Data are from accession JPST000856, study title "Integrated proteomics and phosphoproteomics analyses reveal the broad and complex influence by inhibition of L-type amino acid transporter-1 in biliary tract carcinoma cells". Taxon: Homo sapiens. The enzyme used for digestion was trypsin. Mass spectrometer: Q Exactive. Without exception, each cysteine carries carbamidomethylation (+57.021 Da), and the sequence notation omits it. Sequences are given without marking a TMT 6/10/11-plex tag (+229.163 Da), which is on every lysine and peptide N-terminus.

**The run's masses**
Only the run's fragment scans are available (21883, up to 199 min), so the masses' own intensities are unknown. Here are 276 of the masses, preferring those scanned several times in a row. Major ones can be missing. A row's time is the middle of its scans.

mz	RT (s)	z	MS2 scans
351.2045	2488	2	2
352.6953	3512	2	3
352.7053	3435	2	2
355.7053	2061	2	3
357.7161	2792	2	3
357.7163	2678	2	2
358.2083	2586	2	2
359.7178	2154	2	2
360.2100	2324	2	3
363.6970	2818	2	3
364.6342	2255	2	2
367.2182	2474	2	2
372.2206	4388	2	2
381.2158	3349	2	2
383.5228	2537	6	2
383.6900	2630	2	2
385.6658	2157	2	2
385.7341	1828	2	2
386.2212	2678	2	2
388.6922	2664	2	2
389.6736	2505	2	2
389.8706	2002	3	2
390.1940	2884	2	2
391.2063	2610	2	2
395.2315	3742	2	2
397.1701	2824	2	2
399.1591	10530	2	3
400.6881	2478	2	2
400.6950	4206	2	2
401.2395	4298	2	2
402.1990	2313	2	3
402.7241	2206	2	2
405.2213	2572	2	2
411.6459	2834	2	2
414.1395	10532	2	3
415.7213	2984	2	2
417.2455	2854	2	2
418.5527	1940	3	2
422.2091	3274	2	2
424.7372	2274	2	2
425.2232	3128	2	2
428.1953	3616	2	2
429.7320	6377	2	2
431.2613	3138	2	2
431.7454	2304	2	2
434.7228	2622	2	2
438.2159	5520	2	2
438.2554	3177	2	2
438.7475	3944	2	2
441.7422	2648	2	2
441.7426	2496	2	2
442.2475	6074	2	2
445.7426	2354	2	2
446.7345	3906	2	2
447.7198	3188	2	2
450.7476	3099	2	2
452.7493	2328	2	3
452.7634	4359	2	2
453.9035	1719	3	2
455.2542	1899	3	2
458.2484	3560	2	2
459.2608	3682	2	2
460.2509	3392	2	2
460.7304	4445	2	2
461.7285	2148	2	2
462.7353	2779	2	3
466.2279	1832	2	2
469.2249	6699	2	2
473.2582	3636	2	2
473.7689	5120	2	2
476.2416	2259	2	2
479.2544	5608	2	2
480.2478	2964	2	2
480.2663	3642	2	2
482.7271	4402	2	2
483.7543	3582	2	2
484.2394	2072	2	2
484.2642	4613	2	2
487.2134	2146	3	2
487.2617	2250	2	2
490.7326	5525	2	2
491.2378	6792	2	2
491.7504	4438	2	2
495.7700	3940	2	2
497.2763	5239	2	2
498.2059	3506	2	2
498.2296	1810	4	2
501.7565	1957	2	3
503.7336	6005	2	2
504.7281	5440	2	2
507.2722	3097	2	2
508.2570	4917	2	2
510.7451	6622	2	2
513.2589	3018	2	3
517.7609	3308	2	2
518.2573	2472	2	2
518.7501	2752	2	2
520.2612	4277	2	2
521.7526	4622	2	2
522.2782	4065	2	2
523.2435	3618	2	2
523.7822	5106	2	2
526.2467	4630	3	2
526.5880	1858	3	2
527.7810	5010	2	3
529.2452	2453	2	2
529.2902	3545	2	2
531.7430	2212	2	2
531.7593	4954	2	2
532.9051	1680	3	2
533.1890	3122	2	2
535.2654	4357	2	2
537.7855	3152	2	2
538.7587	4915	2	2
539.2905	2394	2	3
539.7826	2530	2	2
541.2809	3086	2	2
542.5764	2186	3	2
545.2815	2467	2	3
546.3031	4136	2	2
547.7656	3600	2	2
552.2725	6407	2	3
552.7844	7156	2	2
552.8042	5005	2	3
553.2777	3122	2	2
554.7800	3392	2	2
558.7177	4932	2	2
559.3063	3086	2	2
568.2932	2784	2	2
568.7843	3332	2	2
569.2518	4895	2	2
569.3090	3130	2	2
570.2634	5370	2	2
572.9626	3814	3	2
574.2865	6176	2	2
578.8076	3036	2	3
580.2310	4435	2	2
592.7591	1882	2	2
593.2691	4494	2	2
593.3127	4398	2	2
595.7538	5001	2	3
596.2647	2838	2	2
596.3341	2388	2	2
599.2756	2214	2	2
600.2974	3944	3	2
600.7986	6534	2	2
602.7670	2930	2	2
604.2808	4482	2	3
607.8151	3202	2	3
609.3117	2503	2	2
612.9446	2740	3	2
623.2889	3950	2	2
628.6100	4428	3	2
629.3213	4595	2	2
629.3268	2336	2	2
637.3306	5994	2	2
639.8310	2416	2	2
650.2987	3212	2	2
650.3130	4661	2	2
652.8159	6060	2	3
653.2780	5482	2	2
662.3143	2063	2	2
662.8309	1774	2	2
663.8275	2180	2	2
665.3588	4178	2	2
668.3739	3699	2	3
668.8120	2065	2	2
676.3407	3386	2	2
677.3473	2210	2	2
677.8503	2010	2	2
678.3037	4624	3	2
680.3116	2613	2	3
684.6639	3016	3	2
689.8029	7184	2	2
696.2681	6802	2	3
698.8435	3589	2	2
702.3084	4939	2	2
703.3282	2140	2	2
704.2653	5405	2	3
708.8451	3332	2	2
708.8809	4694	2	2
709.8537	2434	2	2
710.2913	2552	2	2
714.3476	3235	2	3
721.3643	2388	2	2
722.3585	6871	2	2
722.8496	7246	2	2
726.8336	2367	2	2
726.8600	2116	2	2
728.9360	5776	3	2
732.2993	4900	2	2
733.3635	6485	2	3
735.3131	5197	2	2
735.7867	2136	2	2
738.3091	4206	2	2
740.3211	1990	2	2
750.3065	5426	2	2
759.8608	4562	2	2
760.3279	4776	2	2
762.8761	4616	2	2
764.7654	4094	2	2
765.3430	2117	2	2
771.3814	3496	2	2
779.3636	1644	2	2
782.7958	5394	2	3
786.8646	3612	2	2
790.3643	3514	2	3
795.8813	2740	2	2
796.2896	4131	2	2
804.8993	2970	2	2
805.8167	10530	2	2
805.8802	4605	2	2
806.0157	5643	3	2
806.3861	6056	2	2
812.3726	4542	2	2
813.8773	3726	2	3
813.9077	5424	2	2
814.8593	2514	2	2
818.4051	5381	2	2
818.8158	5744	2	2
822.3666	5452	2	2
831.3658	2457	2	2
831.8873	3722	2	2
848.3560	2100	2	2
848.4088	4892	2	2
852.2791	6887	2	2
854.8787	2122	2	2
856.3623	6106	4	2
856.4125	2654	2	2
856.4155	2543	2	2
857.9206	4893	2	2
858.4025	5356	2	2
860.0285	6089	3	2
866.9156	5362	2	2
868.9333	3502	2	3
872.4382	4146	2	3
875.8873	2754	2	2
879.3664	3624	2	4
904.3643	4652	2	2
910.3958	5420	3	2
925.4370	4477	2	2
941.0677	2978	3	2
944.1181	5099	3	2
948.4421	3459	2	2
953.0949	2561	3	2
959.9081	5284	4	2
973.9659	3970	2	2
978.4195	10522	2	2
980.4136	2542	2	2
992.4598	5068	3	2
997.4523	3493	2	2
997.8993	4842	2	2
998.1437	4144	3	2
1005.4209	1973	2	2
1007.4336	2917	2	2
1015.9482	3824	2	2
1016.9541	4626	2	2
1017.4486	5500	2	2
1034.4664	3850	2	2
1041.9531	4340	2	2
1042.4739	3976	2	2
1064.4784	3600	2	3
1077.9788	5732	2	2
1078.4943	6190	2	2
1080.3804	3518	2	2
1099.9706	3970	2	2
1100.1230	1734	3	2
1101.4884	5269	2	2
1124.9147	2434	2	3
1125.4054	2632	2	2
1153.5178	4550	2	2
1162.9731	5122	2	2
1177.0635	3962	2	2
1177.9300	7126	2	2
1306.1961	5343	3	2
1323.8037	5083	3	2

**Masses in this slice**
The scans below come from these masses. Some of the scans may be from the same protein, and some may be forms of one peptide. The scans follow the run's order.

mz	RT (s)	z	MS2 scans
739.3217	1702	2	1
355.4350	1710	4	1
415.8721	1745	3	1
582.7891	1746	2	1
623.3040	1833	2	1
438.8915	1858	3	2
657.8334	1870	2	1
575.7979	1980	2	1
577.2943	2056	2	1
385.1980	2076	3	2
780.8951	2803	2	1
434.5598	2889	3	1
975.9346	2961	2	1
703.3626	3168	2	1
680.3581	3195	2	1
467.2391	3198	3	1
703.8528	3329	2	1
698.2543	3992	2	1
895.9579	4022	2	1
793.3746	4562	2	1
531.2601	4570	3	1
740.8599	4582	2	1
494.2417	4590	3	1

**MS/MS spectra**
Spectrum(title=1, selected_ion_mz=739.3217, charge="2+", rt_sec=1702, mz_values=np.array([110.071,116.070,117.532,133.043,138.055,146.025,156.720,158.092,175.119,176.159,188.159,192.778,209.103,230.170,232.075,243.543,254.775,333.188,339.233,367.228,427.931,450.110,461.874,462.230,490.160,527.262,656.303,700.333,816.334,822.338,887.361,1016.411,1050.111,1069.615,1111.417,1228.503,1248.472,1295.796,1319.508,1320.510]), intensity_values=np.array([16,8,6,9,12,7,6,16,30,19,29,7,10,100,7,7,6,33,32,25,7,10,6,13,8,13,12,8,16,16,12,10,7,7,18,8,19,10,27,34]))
Explained peaks: 230.170: whole tag, 333.188: y3, 339.233: a1, 175.119: y1, 367.228: b1, 1111.417: y9, 110.071: immonium H, 816.334: b4, 158.092: y1-NH3, 822.338: y7, 462.230: y4, 527.262: b2, 887.361: b5, 656.303: b3, 1016.411: b6, 450.110: int CEC, 133.043: immonium C(cam), 490.160: int ECAE, 232.075: int CA
Leading candidate: HCECAEEGTR (confidence 0.99)

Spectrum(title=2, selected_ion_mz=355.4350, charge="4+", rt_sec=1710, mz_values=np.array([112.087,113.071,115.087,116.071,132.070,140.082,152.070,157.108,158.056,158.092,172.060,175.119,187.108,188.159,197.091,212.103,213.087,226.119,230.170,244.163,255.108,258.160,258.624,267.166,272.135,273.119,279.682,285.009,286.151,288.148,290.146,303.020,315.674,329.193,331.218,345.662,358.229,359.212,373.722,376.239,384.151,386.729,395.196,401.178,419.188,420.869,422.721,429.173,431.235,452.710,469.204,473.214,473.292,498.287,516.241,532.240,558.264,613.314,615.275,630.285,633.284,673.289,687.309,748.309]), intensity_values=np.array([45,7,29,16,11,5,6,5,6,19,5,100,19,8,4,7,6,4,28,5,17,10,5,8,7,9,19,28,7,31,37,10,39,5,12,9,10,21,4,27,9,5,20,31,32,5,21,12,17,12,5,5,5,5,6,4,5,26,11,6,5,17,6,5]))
Explained peaks: 175.119: y1, 112.087: immonium R-NH3, 315.674: b3^2+, 290.146: y2, 419.188: y3, 288.148: y4^2+, 401.178: y3-H2O, 230.170: whole tag, 613.314: b3-NH3, 422.721: b5^2+, 359.212: b1, 395.196: y6^2+, 158.092: y1-NH3, 673.289: y5-NH3, 331.218: a1, 452.710: y7^2+, 258.160: b2^2+, 273.119: y2-NH3, 345.662: y5^2+, 286.151: int RE, 272.135: y2-H2O, 558.264: y4-NH3, 157.108: y1-H2O, 498.287: b2-NH3
Leading candidate: ERDVDREDR (confidence 0.99)

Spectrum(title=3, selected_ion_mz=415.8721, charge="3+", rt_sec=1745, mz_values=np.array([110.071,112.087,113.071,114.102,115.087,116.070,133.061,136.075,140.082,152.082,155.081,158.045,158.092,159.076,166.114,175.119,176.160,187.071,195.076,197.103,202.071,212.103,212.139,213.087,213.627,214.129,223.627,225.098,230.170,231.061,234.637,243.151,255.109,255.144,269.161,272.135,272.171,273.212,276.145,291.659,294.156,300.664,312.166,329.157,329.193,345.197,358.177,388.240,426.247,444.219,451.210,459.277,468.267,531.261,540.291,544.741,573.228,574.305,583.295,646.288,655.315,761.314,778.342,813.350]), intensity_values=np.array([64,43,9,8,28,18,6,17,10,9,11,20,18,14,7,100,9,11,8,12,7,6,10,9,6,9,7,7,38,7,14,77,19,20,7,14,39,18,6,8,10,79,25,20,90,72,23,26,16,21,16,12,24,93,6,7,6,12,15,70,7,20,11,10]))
Explained peaks: 175.119: y1, 531.261: b3, 329.193: y3, 300.664: y5^2+, 243.151: y4^2+, 345.197: b1, 646.288: b4, 112.087: immonium R-NH3, 272.171: y2, 230.170: whole tag, 388.240: a2, 312.166: y3-NH3, 468.267: y4-NH3, 358.177: y6^2+, 329.157: int DRG, 761.314: b5, 255.144: y2-NH3, 158.092: y1-NH3, 451.210: y8^2+, 583.295: y5-NH3, 234.637: y4-NH3^2+, 159.076: int AD-CO, 272.135: int DR, 155.081: int GP, 187.071: int AD, 813.350: y7-NH3, 214.129: int RG, 291.659: y5-H2O^2+, 231.061: int DD
Leading candidate: N(+0.98)ADDDRGPR (confidence 0.99)

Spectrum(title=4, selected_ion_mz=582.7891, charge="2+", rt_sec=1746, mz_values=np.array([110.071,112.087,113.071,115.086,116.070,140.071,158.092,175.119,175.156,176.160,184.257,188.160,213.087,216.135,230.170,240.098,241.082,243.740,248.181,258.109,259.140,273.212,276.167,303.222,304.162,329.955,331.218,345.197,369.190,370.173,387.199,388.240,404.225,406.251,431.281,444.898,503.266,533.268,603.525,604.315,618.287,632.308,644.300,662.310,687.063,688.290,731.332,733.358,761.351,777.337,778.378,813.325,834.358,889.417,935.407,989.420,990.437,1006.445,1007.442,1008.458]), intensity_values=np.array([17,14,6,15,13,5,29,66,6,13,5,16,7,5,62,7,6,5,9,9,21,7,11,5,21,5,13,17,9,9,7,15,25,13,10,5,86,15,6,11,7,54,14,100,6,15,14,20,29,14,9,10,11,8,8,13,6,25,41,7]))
Explained peaks: 662.310: y5, 503.266: b3, 175.119: y1, 230.170: whole tag, 632.308: b4, 158.092: y1-NH3, 761.351: b5, 404.225: y3, 259.140: y2-NH3, 733.358: a5, 533.268: y4, 388.240: b2, 112.087: immonium R-NH3, 777.337: y6, 644.300: y5-H2O, 331.218: b1, 276.167: y2, 834.358: y7, 604.315: a4, 258.109: int EQ, 889.417: b6, 387.199: y3-NH3, 240.098: int EQ-H2O, 303.222: a1
Leading candidate: TGN(+0.98)EEQTR (confidence 0.99)

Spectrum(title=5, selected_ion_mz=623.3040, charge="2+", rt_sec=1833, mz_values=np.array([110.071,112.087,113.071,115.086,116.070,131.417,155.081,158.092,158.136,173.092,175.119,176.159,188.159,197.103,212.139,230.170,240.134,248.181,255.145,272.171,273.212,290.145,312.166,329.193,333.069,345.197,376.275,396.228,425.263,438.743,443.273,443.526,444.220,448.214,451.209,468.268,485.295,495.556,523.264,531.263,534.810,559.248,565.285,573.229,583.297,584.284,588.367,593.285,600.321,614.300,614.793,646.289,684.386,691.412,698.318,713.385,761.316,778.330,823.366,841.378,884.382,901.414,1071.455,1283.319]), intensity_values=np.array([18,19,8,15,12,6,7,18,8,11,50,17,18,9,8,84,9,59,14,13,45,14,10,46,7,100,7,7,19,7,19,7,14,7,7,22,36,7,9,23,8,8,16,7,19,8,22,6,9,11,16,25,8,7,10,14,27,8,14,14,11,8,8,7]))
Same neutral mass as scan 3, in a different charge state. Recurring here: that scan's b1, b3, b4, b5, y1, y2, y3 and y8^2+.
Explained peaks: 345.197: b1, 230.170: whole tag, 175.119: y1, 329.193: y3, 485.295: y4, 761.316: b5, 646.289: b4, 531.263: b3, 468.268: y4-NH3, 112.087: immonium R-NH3, 583.297: y5-NH3, 158.092: y1-NH3, 614.793: parent-NH3^2+, 255.145: y2-NH3, 272.171: y2, 614.300: parent-H2O^2+, 884.382: y8-NH3, 698.318: y6-NH3, 312.166: y3-NH3, 600.321: y5, 901.414: y8, 451.209: y8^2+, 155.081: int GP
Leading candidate: N(+0.98)ADDDRGPR (confidence 0.99)

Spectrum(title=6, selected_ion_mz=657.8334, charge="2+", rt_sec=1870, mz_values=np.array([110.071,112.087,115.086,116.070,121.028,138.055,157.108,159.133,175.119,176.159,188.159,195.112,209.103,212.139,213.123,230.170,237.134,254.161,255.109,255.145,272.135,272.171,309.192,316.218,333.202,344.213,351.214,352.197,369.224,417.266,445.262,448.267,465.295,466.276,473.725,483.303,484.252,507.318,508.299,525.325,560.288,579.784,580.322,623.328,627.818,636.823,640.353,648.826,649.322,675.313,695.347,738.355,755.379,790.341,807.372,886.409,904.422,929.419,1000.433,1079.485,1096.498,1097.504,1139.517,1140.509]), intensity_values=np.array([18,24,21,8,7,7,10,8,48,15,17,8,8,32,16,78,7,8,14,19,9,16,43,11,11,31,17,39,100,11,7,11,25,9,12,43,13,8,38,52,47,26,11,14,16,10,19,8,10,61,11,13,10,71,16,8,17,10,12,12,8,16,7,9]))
Explained peaks: 369.224: y3, 230.170: whole tag, 790.341: b5, 675.313: b4, 525.325: y4, 175.119: y1, 560.288: b3, 352.197: y3-NH3, 508.299: y4-NH3, 344.213: b1, 112.087: immonium R-NH3, 255.145: y2-NH3, 640.353: y5, 351.214: y3-H2O, 272.171: y2, 623.328: y5-NH3, 738.355: y6-NH3, 473.725: b6^2+, 417.266: a2, 316.218: a1, 157.108: y1-H2O, 649.322: parent-NH3^2+, 929.419: b6-NH3, 755.379: y6, 272.135: int DR, 648.826: parent-H2O^2+, 254.161: y2-H2O, 195.112: int PP, 507.318: y4-H2O, 445.262: b2
Leading candidate: NTDDDRPPR (confidence 0.99)

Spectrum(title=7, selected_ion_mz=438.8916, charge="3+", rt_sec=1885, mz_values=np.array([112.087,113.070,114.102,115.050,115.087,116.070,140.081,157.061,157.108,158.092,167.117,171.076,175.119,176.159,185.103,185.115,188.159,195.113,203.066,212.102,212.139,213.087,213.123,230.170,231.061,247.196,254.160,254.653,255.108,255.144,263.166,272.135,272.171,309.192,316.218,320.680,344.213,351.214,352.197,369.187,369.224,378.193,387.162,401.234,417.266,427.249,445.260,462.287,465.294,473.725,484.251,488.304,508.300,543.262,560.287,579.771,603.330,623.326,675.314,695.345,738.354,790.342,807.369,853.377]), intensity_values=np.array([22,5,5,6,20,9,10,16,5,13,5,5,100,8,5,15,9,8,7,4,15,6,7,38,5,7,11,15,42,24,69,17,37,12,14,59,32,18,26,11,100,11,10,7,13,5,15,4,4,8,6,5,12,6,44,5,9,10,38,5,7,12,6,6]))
The same neutral mass as scan 6, in a different charge state and at about the same time. Recurring here: scan 6's b2, b3, b4, b5, b6^2+, y1, y2 and y3.
Explained peaks: 369.224: y3, 175.119: y1, 263.166: y4^2+, 320.680: y5^2+, 560.287: b3, 675.314: b4, 230.170: whole tag, 272.171: y2, 344.213: b1, 352.197: y3-NH3, 255.144: y2-NH3, 112.087: immonium R-NH3, 351.214: y3-H2O, 272.135: int DR, 445.260: b2, 185.115: y3^2+, 254.653: y4-NH3^2+, 316.218: a1, 417.266: a2, 158.092: y1-NH3, 790.342: b5, 508.300: y4-NH3, 254.160: y2-H2O, 378.193: y6^2+, 369.187: y6-H2O^2+, 387.162: int DDR, 623.326: y5-NH3, 473.725: b6^2+, 195.113: int PP, 203.066: int DD-CO, 738.354: y6-NH3, 853.377: y7-NH3, 543.262: b3-NH3, 157.108: y1-H2O, 231.061: int DD, 427.249: b2-H2O, 167.117: int PP-CO
Leading candidate: NTDDDRPPR (confidence 0.99)

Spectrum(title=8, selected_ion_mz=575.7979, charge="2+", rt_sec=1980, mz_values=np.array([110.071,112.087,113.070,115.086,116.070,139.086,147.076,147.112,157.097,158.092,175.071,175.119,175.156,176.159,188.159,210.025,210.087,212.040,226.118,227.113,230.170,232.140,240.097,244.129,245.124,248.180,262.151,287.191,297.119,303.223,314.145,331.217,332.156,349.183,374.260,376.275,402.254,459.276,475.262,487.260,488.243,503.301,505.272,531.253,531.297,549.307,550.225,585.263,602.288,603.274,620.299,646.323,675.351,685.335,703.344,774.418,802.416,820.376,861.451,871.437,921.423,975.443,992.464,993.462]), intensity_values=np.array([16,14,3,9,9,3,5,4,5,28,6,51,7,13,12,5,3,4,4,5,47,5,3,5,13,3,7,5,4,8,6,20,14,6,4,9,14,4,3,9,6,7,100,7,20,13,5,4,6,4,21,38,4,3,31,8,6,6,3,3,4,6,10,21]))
Explained peaks: 505.272: b3, 175.119: y1, 230.170: whole tag, 646.323: y5, 158.092: y1-NH3, 620.299: b4, 331.217: y2, 531.297: y4, 402.254: y3, 112.087: immonium R-NH3, 487.260: b3-H2O, 602.288: b4-H2O, 820.376: b6, 287.191: b1
Leading candidate: GSMDEARR (confidence 0.90)

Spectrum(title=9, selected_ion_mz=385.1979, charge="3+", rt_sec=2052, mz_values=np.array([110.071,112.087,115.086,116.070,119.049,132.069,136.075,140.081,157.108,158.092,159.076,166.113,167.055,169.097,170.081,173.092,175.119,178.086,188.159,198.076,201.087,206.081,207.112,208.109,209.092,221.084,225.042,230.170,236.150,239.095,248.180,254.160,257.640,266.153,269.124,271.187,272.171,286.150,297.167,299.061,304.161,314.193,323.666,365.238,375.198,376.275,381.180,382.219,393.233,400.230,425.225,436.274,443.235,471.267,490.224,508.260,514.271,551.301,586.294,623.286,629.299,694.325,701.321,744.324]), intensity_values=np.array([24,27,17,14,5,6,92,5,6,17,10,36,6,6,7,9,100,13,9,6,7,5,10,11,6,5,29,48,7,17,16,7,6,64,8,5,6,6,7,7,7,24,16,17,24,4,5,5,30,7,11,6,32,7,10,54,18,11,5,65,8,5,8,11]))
Explained peaks: 175.119: y1, 136.075: immonium Y, 623.286: b3, 266.153: y4^2+, 508.260: b2, 230.170: whole tag, 166.113: y2^2+, 443.235: y3-NH3, 393.233: b1, 112.087: immonium R-NH3, 314.193: y2-NH3, 514.271: y4-NH3, 158.092: y1-NH3, 365.238: a1, 323.666: y5^2+, 744.324: y6-NH3, 173.092: int AE-CO, 629.299: y5-NH3, 201.087: int AE, 257.640: y4-NH3^2+, 157.108: y1-H2O, 286.150: int ER, 694.325: b4, 381.180: y6^2+
Leading candidate: YDDAERR (confidence 0.99)

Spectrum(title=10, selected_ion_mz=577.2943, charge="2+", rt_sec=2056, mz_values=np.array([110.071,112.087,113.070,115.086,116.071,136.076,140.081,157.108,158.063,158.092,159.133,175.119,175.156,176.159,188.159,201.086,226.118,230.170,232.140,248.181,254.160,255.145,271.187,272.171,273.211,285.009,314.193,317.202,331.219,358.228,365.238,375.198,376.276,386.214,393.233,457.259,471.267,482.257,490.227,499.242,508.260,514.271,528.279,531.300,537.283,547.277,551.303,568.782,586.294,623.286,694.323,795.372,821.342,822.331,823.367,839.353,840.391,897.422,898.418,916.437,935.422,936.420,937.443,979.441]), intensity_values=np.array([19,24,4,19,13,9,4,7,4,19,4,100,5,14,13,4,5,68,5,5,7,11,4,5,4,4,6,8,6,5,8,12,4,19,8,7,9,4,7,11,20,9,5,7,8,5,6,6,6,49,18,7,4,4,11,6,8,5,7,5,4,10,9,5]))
Same neutral mass as scan 9, in a different charge state and at about the same time. The peaks in common include scan 9's b1, b2, b3, b4 and y1.
Explained peaks: 175.119: y1, 230.170: whole tag, 623.286: b3, 112.087: immonium R-NH3, 508.260: b2, 158.092: y1-NH3, 694.323: b4, 823.367: b5, 136.076: immonium Y, 514.271: y4-NH3, 393.233: b1, 365.238: a1, 157.108: y1-H2O, 531.300: y4, 795.372: a5, 568.782: parent-NH3^2+, 314.193: y2-NH3, 331.219: y2
Leading candidate: YDDAERR (confidence 0.98)

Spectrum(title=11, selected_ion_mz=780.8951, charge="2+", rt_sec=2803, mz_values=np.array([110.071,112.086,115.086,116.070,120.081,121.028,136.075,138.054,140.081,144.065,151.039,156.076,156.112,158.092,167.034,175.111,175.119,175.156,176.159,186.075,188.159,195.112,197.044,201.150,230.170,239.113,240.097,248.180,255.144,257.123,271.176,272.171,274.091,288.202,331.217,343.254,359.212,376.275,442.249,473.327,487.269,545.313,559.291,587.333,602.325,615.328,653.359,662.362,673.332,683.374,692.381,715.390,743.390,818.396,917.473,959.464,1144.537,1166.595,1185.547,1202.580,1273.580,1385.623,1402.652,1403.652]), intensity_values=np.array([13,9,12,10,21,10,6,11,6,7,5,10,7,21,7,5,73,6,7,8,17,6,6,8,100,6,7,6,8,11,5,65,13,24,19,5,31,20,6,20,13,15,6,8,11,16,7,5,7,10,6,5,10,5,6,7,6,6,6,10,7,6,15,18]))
Explained peaks: 230.170: whole tag, 175.119: y1, 359.212: b1, 288.202: y2, 158.092: y1-NH3, 331.217: a1, 615.328: b3, 487.269: b2, 602.325: y5, 1202.580: y10, 743.390: b4, 112.086: immonium R-NH3, 587.333: a3, 959.464: b6, 1273.580: b9, 1144.537: b8, 1185.547: y10-NH3, 271.176: y2-NH3, 818.396: y7, 715.390: a4
Leading candidate: EQQQSEANELR (confidence 0.99)

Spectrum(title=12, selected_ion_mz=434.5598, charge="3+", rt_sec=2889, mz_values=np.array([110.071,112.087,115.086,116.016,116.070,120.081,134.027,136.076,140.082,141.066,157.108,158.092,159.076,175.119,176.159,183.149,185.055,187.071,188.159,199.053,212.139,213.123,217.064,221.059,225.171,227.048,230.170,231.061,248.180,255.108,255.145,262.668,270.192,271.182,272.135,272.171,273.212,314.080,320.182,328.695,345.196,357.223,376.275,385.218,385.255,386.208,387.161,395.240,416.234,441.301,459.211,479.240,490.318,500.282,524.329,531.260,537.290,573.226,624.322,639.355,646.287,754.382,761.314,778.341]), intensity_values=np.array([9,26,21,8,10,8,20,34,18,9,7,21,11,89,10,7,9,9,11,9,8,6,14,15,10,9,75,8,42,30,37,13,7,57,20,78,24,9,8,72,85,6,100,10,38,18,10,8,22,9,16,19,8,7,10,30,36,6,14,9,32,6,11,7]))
Explained peaks: 175.119: y1, 345.196: b1, 272.171: y2, 230.170: whole tag, 328.695: y5^2+, 271.182: y4^2+, 385.255: y3, 255.145: y2-NH3, 646.287: b4, 531.260: b3, 112.087: immonium R-NH3, 416.234: b2, 158.092: y1-NH3, 272.135: int DR, 479.240: y8^2+, 386.208: y6^2+, 459.211: b6^2+, 262.668: y4-NH3^2+, 159.076: int AD-CO, 761.314: b5, 385.218: int DRI, 524.329: y4-NH3, 387.161: int DDR, 639.355: y5-NH3, 187.071: int AD, 320.182: y5-NH3^2+, 231.061: int DD, 157.108: y1-H2O, 270.192: int RI, 754.382: y6-NH3
Leading candidate: N(+0.98)ADDDRIPR (confidence 0.99)

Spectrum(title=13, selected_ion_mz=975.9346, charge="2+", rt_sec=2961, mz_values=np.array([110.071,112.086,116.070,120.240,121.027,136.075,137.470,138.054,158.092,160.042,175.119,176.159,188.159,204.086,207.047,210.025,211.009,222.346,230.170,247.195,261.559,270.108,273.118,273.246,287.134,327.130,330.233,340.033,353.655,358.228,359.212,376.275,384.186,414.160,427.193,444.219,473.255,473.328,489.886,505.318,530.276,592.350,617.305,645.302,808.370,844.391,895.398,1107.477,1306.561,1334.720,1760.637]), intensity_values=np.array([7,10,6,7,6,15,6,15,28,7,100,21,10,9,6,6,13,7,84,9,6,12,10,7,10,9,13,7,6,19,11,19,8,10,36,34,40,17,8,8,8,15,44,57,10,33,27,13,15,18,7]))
Explained peaks: 175.119: y1, 230.170: whole tag, 645.302: b4, 617.305: a4, 473.255: b2, 427.193: y4-NH3, 444.219: y4, 844.391: y8, 158.092: y1-NH3, 895.398: b6, 358.228: b1, 1306.561: y12, 136.075: immonium Y, 330.233: a1, 1107.477: b8, 270.108: int PGD, 808.370: b5, 414.160: int SPDN, 112.086: immonium R-NH3, 273.118: y2-NH3, 287.134: int SAQ, 327.130: int PDN, 384.186: int SAQP, 530.276: b3
Leading candidate: QDGDYSPDNSAQPGDR (confidence 0.99)

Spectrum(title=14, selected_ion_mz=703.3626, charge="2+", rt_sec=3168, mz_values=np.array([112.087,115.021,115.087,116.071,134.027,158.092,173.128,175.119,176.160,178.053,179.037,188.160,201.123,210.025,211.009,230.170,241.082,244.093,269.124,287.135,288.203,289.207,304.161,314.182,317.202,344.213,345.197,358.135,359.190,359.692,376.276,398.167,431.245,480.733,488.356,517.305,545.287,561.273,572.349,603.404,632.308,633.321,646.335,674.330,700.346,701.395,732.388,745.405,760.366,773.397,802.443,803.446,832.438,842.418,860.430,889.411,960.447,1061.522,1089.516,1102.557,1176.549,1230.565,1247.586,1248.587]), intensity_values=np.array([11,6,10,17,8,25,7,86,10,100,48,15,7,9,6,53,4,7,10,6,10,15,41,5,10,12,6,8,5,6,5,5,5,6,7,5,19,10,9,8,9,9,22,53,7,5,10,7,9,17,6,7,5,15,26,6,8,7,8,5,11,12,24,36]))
Explained peaks: 175.119: y1, 230.170: whole tag, 674.330: b5, 304.161: y2, 860.430: b7, 158.092: y1-NH3, 646.335: a5, 545.287: b4, 773.397: b6, 289.207: a1, 842.418: b7-H2O, 112.087: immonium R-NH3, 732.388: y6, 317.202: b1, 633.321: y5, 1089.516: y10, 358.135: int GGNE, 745.405: a6, 287.135: y2-NH3, 431.245: b3, 1102.557: b9, 832.438: a7
Leading candidate: SGGNEVSIEER (confidence 0.99)

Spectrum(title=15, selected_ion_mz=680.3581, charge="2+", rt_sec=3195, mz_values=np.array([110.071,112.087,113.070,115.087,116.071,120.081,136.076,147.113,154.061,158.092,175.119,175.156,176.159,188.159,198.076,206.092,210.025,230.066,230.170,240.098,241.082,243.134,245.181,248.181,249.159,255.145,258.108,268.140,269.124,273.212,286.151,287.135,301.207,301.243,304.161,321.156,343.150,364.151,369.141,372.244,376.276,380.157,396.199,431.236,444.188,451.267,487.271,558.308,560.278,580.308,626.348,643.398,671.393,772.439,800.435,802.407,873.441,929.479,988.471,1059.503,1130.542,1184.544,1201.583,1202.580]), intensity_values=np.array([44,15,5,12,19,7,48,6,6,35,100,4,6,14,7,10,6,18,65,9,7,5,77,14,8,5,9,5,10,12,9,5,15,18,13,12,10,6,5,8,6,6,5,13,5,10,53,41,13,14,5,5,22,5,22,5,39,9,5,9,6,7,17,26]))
Explained peaks: 175.119: y1, 230.170: whole tag, 487.271: b3, 558.308: b4, 873.441: y7, 158.092: y1-NH3, 671.393: b5, 800.435: b6, 301.207: b1, 112.087: immonium R-NH3, 431.236: y3, 560.278: y4, 273.212: a1, 258.108: int ADA, 286.151: y2-NH3, 1059.503: y9, 929.479: b7, 372.244: b2, 772.439: a6, 643.398: a5, 802.407: y6, 988.471: y8
Leading candidate: AADALEEQQR (confidence 0.99)

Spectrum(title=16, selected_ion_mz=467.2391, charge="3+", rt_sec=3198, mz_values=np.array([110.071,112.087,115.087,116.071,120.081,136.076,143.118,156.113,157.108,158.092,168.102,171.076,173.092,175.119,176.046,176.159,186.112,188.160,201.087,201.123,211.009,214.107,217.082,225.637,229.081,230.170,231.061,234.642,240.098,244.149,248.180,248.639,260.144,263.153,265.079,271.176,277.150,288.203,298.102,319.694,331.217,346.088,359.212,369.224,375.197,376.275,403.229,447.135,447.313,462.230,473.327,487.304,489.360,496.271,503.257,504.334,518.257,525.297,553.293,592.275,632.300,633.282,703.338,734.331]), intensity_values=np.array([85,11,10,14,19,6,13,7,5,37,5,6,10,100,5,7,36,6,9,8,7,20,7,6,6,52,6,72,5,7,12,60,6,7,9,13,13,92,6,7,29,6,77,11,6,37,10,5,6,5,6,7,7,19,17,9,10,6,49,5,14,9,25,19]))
Explained peaks: 175.119: y1, 288.203: y2, 110.071: immonium H, 359.212: b1, 248.639: b2^2+, 230.170: whole tag, 553.293: b3, 158.092: y1-NH3, 331.217: a1, 496.271: b2, 734.331: y6, 277.150: b3^2+, 271.176: y2-NH3, 112.087: immonium R-NH3, 403.229: y3, 518.257: y4, 633.282: y5, 217.082: int TD, 231.061: int DD, 525.297: a3, 346.088: int DDD, 447.135: int TDDD, 157.108: y1-H2O
Leading candidate: EHGITDDDLR (confidence 0.99)

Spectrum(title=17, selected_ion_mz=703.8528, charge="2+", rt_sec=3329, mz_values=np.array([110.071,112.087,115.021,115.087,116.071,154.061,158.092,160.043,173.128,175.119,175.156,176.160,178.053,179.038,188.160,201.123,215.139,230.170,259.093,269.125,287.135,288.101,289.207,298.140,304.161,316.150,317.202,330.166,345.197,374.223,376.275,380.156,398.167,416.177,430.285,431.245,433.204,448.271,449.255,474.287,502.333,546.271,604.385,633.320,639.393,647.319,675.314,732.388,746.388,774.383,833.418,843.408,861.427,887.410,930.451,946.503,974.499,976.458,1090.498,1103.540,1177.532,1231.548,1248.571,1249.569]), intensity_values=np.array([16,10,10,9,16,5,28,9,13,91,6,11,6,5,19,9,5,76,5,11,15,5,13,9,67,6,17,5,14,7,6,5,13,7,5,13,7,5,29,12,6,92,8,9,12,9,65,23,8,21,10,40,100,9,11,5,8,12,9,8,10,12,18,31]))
Compared with scan 14, this peptide measures about 0.98 Da heavier. The peaks in common include scan 14's b1, b3, y1, y2, y5 and y6. Moved by the same mass: that scan's b4 to 546.271, b5 to 675.314, b6 to 774.383, b9 to 1103.540, y10 to 1090.498.
Explained peaks: 546.271: b4, 175.119: y1, 230.170: whole tag, 304.161: y2, 675.314: b5, 843.408: b7-H2O, 158.092: y1-NH3, 732.388: y6, 774.383: b6, 317.202: b1, 287.135: y2-NH3, 289.207: a1, 431.245: b3, 173.128: int SI-CO, 976.458: y8, 112.087: immonium R-NH3, 201.123: int SI, 633.320: y5, 298.140: int EVS-H2O, 647.319: a5, 1090.498: y10, 746.388: a6, 1103.540: b9, 974.499: b8, 416.177: y3-NH3, 433.204: y3, 374.223: b2, 316.150: int EVS, 259.093: int EE, 946.503: a8, 330.166: int SIE
Leading candidate: SGGN(+0.98)EVSIEER (confidence 0.99)

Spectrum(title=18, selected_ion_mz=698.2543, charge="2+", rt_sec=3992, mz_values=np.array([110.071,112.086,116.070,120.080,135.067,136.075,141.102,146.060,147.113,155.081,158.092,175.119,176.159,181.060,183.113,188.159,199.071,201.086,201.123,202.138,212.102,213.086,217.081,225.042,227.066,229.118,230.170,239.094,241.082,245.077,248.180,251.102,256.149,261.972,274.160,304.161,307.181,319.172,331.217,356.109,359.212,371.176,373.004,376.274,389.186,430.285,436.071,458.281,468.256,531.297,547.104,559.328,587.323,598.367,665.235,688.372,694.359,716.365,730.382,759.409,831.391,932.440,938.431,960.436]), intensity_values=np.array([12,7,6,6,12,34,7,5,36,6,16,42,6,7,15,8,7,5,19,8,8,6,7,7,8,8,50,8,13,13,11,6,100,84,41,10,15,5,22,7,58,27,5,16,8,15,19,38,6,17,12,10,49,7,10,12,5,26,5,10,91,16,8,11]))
Explained peaks: -
Leading candidate: no confident match

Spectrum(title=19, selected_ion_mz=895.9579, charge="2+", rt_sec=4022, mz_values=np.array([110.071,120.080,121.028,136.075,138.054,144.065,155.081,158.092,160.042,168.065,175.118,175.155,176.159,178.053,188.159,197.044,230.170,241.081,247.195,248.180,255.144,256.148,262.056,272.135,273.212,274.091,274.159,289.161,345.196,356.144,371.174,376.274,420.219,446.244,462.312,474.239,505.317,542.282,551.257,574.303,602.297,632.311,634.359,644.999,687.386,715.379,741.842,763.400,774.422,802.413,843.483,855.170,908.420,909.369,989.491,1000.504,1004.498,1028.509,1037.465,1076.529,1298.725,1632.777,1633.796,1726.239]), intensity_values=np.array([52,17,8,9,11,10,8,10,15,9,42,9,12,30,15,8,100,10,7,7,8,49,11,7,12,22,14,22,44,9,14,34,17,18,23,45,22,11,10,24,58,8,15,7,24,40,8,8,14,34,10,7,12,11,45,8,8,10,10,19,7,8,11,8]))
Explained peaks: 230.170: whole tag, 602.297: b3, 474.239: b2, 989.491: y6, 345.196: b1, 715.379: b4, 802.413: b5, 376.274: y1, 574.303: a3, 687.386: a4, 505.317: y2, 1076.529: y7, 446.244: a2, 634.359: y3, 774.422: a5, 1028.509: b7, 356.144: int PEE, 763.400: y4
Leading candidate: DEQLSPEEEEK (confidence 0.99)

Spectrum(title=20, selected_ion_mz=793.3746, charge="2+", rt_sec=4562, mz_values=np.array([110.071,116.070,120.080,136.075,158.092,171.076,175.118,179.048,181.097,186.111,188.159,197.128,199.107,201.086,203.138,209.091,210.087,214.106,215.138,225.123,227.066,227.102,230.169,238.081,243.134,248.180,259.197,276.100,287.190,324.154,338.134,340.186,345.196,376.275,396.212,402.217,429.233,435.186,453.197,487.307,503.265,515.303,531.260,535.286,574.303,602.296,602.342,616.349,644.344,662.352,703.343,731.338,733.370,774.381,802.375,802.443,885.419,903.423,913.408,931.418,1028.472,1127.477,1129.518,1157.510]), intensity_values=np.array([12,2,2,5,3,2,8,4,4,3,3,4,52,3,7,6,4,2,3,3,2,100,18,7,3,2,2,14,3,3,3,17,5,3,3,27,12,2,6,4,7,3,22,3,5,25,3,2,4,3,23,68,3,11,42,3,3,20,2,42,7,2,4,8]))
Explained peaks: 227.102: int EP, 731.338: b5, 199.107: int EP-CO, 931.418: b7, 802.375: b6, 402.217: b2, 602.296: b4, 703.343: a5, 531.260: b3, 903.423: a7, 230.169: whole tag, 340.186: int PEL, 429.233: y4, 774.381: a6, 1157.510: b9, 503.265: a3, 203.138: y2, 1028.472: b8, 209.091: int EP-H2O, 453.197: int EPEP, 574.303: a4, 1129.518: a9, 243.134: int EL, 287.190: b1, 225.123: int EL-H2O, 201.086: int EA, 215.138: int EL-CO, 324.154: int PEP, 259.197: a1, 913.408: b7-H2O
Leading candidate: GDEAEAEPEPELA (confidence 0.99)

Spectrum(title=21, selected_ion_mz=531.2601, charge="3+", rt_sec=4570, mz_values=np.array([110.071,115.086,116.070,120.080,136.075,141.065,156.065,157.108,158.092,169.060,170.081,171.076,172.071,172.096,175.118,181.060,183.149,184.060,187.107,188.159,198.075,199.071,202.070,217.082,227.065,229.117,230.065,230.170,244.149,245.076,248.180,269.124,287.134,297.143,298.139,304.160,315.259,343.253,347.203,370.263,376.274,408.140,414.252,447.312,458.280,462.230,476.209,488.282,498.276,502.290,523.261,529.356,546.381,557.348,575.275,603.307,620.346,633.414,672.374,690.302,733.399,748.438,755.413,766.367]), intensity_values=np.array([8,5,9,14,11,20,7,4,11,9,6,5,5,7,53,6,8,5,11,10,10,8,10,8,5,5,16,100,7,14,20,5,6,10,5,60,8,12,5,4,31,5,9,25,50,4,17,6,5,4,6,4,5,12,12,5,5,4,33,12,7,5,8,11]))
Explained peaks: 230.170: whole tag, 304.160: y2, 175.118: y1, 458.280: b2, 672.374: b4, 476.209: y4, 557.348: b3, 690.302: y6, 343.253: b1, 575.275: y5, 158.092: y1-NH3, 315.259: a1, 755.413: b5-H2O, 287.134: y2-NH3, 529.356: a3, 157.108: y1-H2O
Leading candidate: IDVDTEDVGDER (confidence 0.99)

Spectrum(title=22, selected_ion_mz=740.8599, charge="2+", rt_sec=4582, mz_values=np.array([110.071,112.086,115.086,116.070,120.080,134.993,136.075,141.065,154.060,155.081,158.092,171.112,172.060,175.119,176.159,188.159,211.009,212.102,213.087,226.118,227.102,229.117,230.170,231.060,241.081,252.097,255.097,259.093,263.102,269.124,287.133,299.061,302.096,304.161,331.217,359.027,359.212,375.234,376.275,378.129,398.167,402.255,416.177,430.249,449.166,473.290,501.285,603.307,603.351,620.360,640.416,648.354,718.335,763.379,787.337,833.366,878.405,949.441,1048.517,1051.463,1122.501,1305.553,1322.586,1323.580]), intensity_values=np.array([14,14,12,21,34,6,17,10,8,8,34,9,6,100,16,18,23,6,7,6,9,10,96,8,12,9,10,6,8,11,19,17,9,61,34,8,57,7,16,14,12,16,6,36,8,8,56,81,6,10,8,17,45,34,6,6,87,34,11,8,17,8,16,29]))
Explained peaks: 175.119: y1, 230.170: whole tag, 878.405: b6, 603.307: y5, 304.161: y2, 359.212: b1, 501.285: b3, 718.335: y6, 430.249: b2, 949.441: b7, 763.379: b5, 331.217: a1, 120.080: immonium F, 158.092: y1-NH3, 287.133: y2-NH3, 1122.501: y10, 648.354: b4, 402.255: a2, 378.129: int FDD, 112.086: immonium R-NH3, 241.081: int EE-H2O, 1048.517: b8, 620.360: a4, 229.117: int VE, 302.096: int DDA, 171.112: int AV, 449.166: int AFDD, 1051.463: y9, 231.060: int DD, 473.290: a3, 263.102: int FD, 833.366: y7, 259.093: int EE, 416.177: y3-NH3
Leading candidate: EAAFDDAVEER (confidence 0.99)

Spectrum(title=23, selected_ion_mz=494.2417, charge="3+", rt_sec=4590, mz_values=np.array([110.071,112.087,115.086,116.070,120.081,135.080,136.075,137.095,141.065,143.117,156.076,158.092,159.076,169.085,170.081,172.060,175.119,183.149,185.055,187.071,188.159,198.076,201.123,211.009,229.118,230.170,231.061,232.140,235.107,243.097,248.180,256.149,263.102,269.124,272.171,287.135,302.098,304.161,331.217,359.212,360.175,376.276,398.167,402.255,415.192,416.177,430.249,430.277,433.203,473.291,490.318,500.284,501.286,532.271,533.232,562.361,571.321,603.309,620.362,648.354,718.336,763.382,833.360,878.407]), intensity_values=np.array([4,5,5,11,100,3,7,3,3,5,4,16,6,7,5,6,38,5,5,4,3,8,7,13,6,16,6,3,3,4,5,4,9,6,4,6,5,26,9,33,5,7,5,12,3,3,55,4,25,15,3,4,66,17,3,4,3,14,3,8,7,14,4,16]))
The same neutral mass as scan 22, in a different charge state and at about the same time. Shared peaks include that scan's b4, b5, b6, y1, y2, y5, y6 and y7.
Explained peaks: 120.081: immonium F, 501.286: b3, 430.249: b2, 175.119: y1, 359.212: b1, 304.161: y2, 433.203: y3, 532.271: y4, 878.407: b6, 230.170: whole tag, 158.092: y1-NH3, 473.291: a3, 603.309: y5, 763.382: b5, 402.255: a2, 331.217: a1, 263.102: int FD, 648.354: b4, 201.123: int VE-CO, 718.336: y6, 229.118: int VE, 231.061: int DD, 287.135: y2-NH3, 159.076: int DA-CO, 112.087: immonium R-NH3, 302.098: int DDA, 833.360: y7, 187.071: int DA, 415.192: y3-H2O, 620.362: a4, 235.107: int FD-CO, 416.177: y3-NH3
Leading candidate: EAAFDDAVEER (confidence 0.99)

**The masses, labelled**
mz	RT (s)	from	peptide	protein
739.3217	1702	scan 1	HCECAEEGTR	CAND1
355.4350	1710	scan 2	ERDVDREDR	EIF3A
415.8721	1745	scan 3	N(+0.98)ADDDRGPR	EIF3A
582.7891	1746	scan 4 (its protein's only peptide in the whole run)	TGN(+0.98)EEQTR	NIF3L1 (rests on one peptide)
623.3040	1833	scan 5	N(+0.98)ADDDRGPR	EIF3A
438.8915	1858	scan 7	NTDDDRPPR	EIF3A
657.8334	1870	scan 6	NTDDDRPPR	EIF3A
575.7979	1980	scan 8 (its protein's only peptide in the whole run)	GSMDEARR	TTC7B (rests on one peptide)
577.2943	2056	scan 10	YDDAERR	EEF1D
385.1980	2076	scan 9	YDDAERR	EEF1D
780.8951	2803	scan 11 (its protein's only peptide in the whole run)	EQQQSEANELR	GKAP1 (rests on one peptide)
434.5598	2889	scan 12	N(+0.98)ADDDRIPR	EIF3A
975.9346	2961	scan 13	QDGDYSPDNSAQPGDR	DHTKD1
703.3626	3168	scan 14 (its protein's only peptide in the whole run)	SGGNEVSIEER	WDR43 (rests on one peptide)
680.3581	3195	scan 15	AADALEEQQR	NUMA1
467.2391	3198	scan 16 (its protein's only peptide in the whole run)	EHGITDDDLR	TUT4 (rests on one peptide)
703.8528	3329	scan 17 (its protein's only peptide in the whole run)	SGGN(+0.98)EVSIEER	WDR43 (rests on one peptide)
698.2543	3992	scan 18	no label	-
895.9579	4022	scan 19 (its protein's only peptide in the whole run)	DEQLSPEEEEK	FOSL2 (rests on one peptide)
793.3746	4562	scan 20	GDEAEAEPEPELA	P3H4
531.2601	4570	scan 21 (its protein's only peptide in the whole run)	IDVDTEDVGDER	TDRKH (rests on one peptide)
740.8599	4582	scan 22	EAAFDDAVEER	RBBP4
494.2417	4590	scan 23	EAAFDDAVEER	RBBP4

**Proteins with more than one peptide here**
- Scans 2, 3, 5, 6, 7 and 12: 4 peptides of Eukaryotic translation initiation factor 3 subunit A (EIF3A, Q14152). These scans cover residues 991-999, 1062-1070, 1122-1130 and 1230-1238 of its 1382 residues.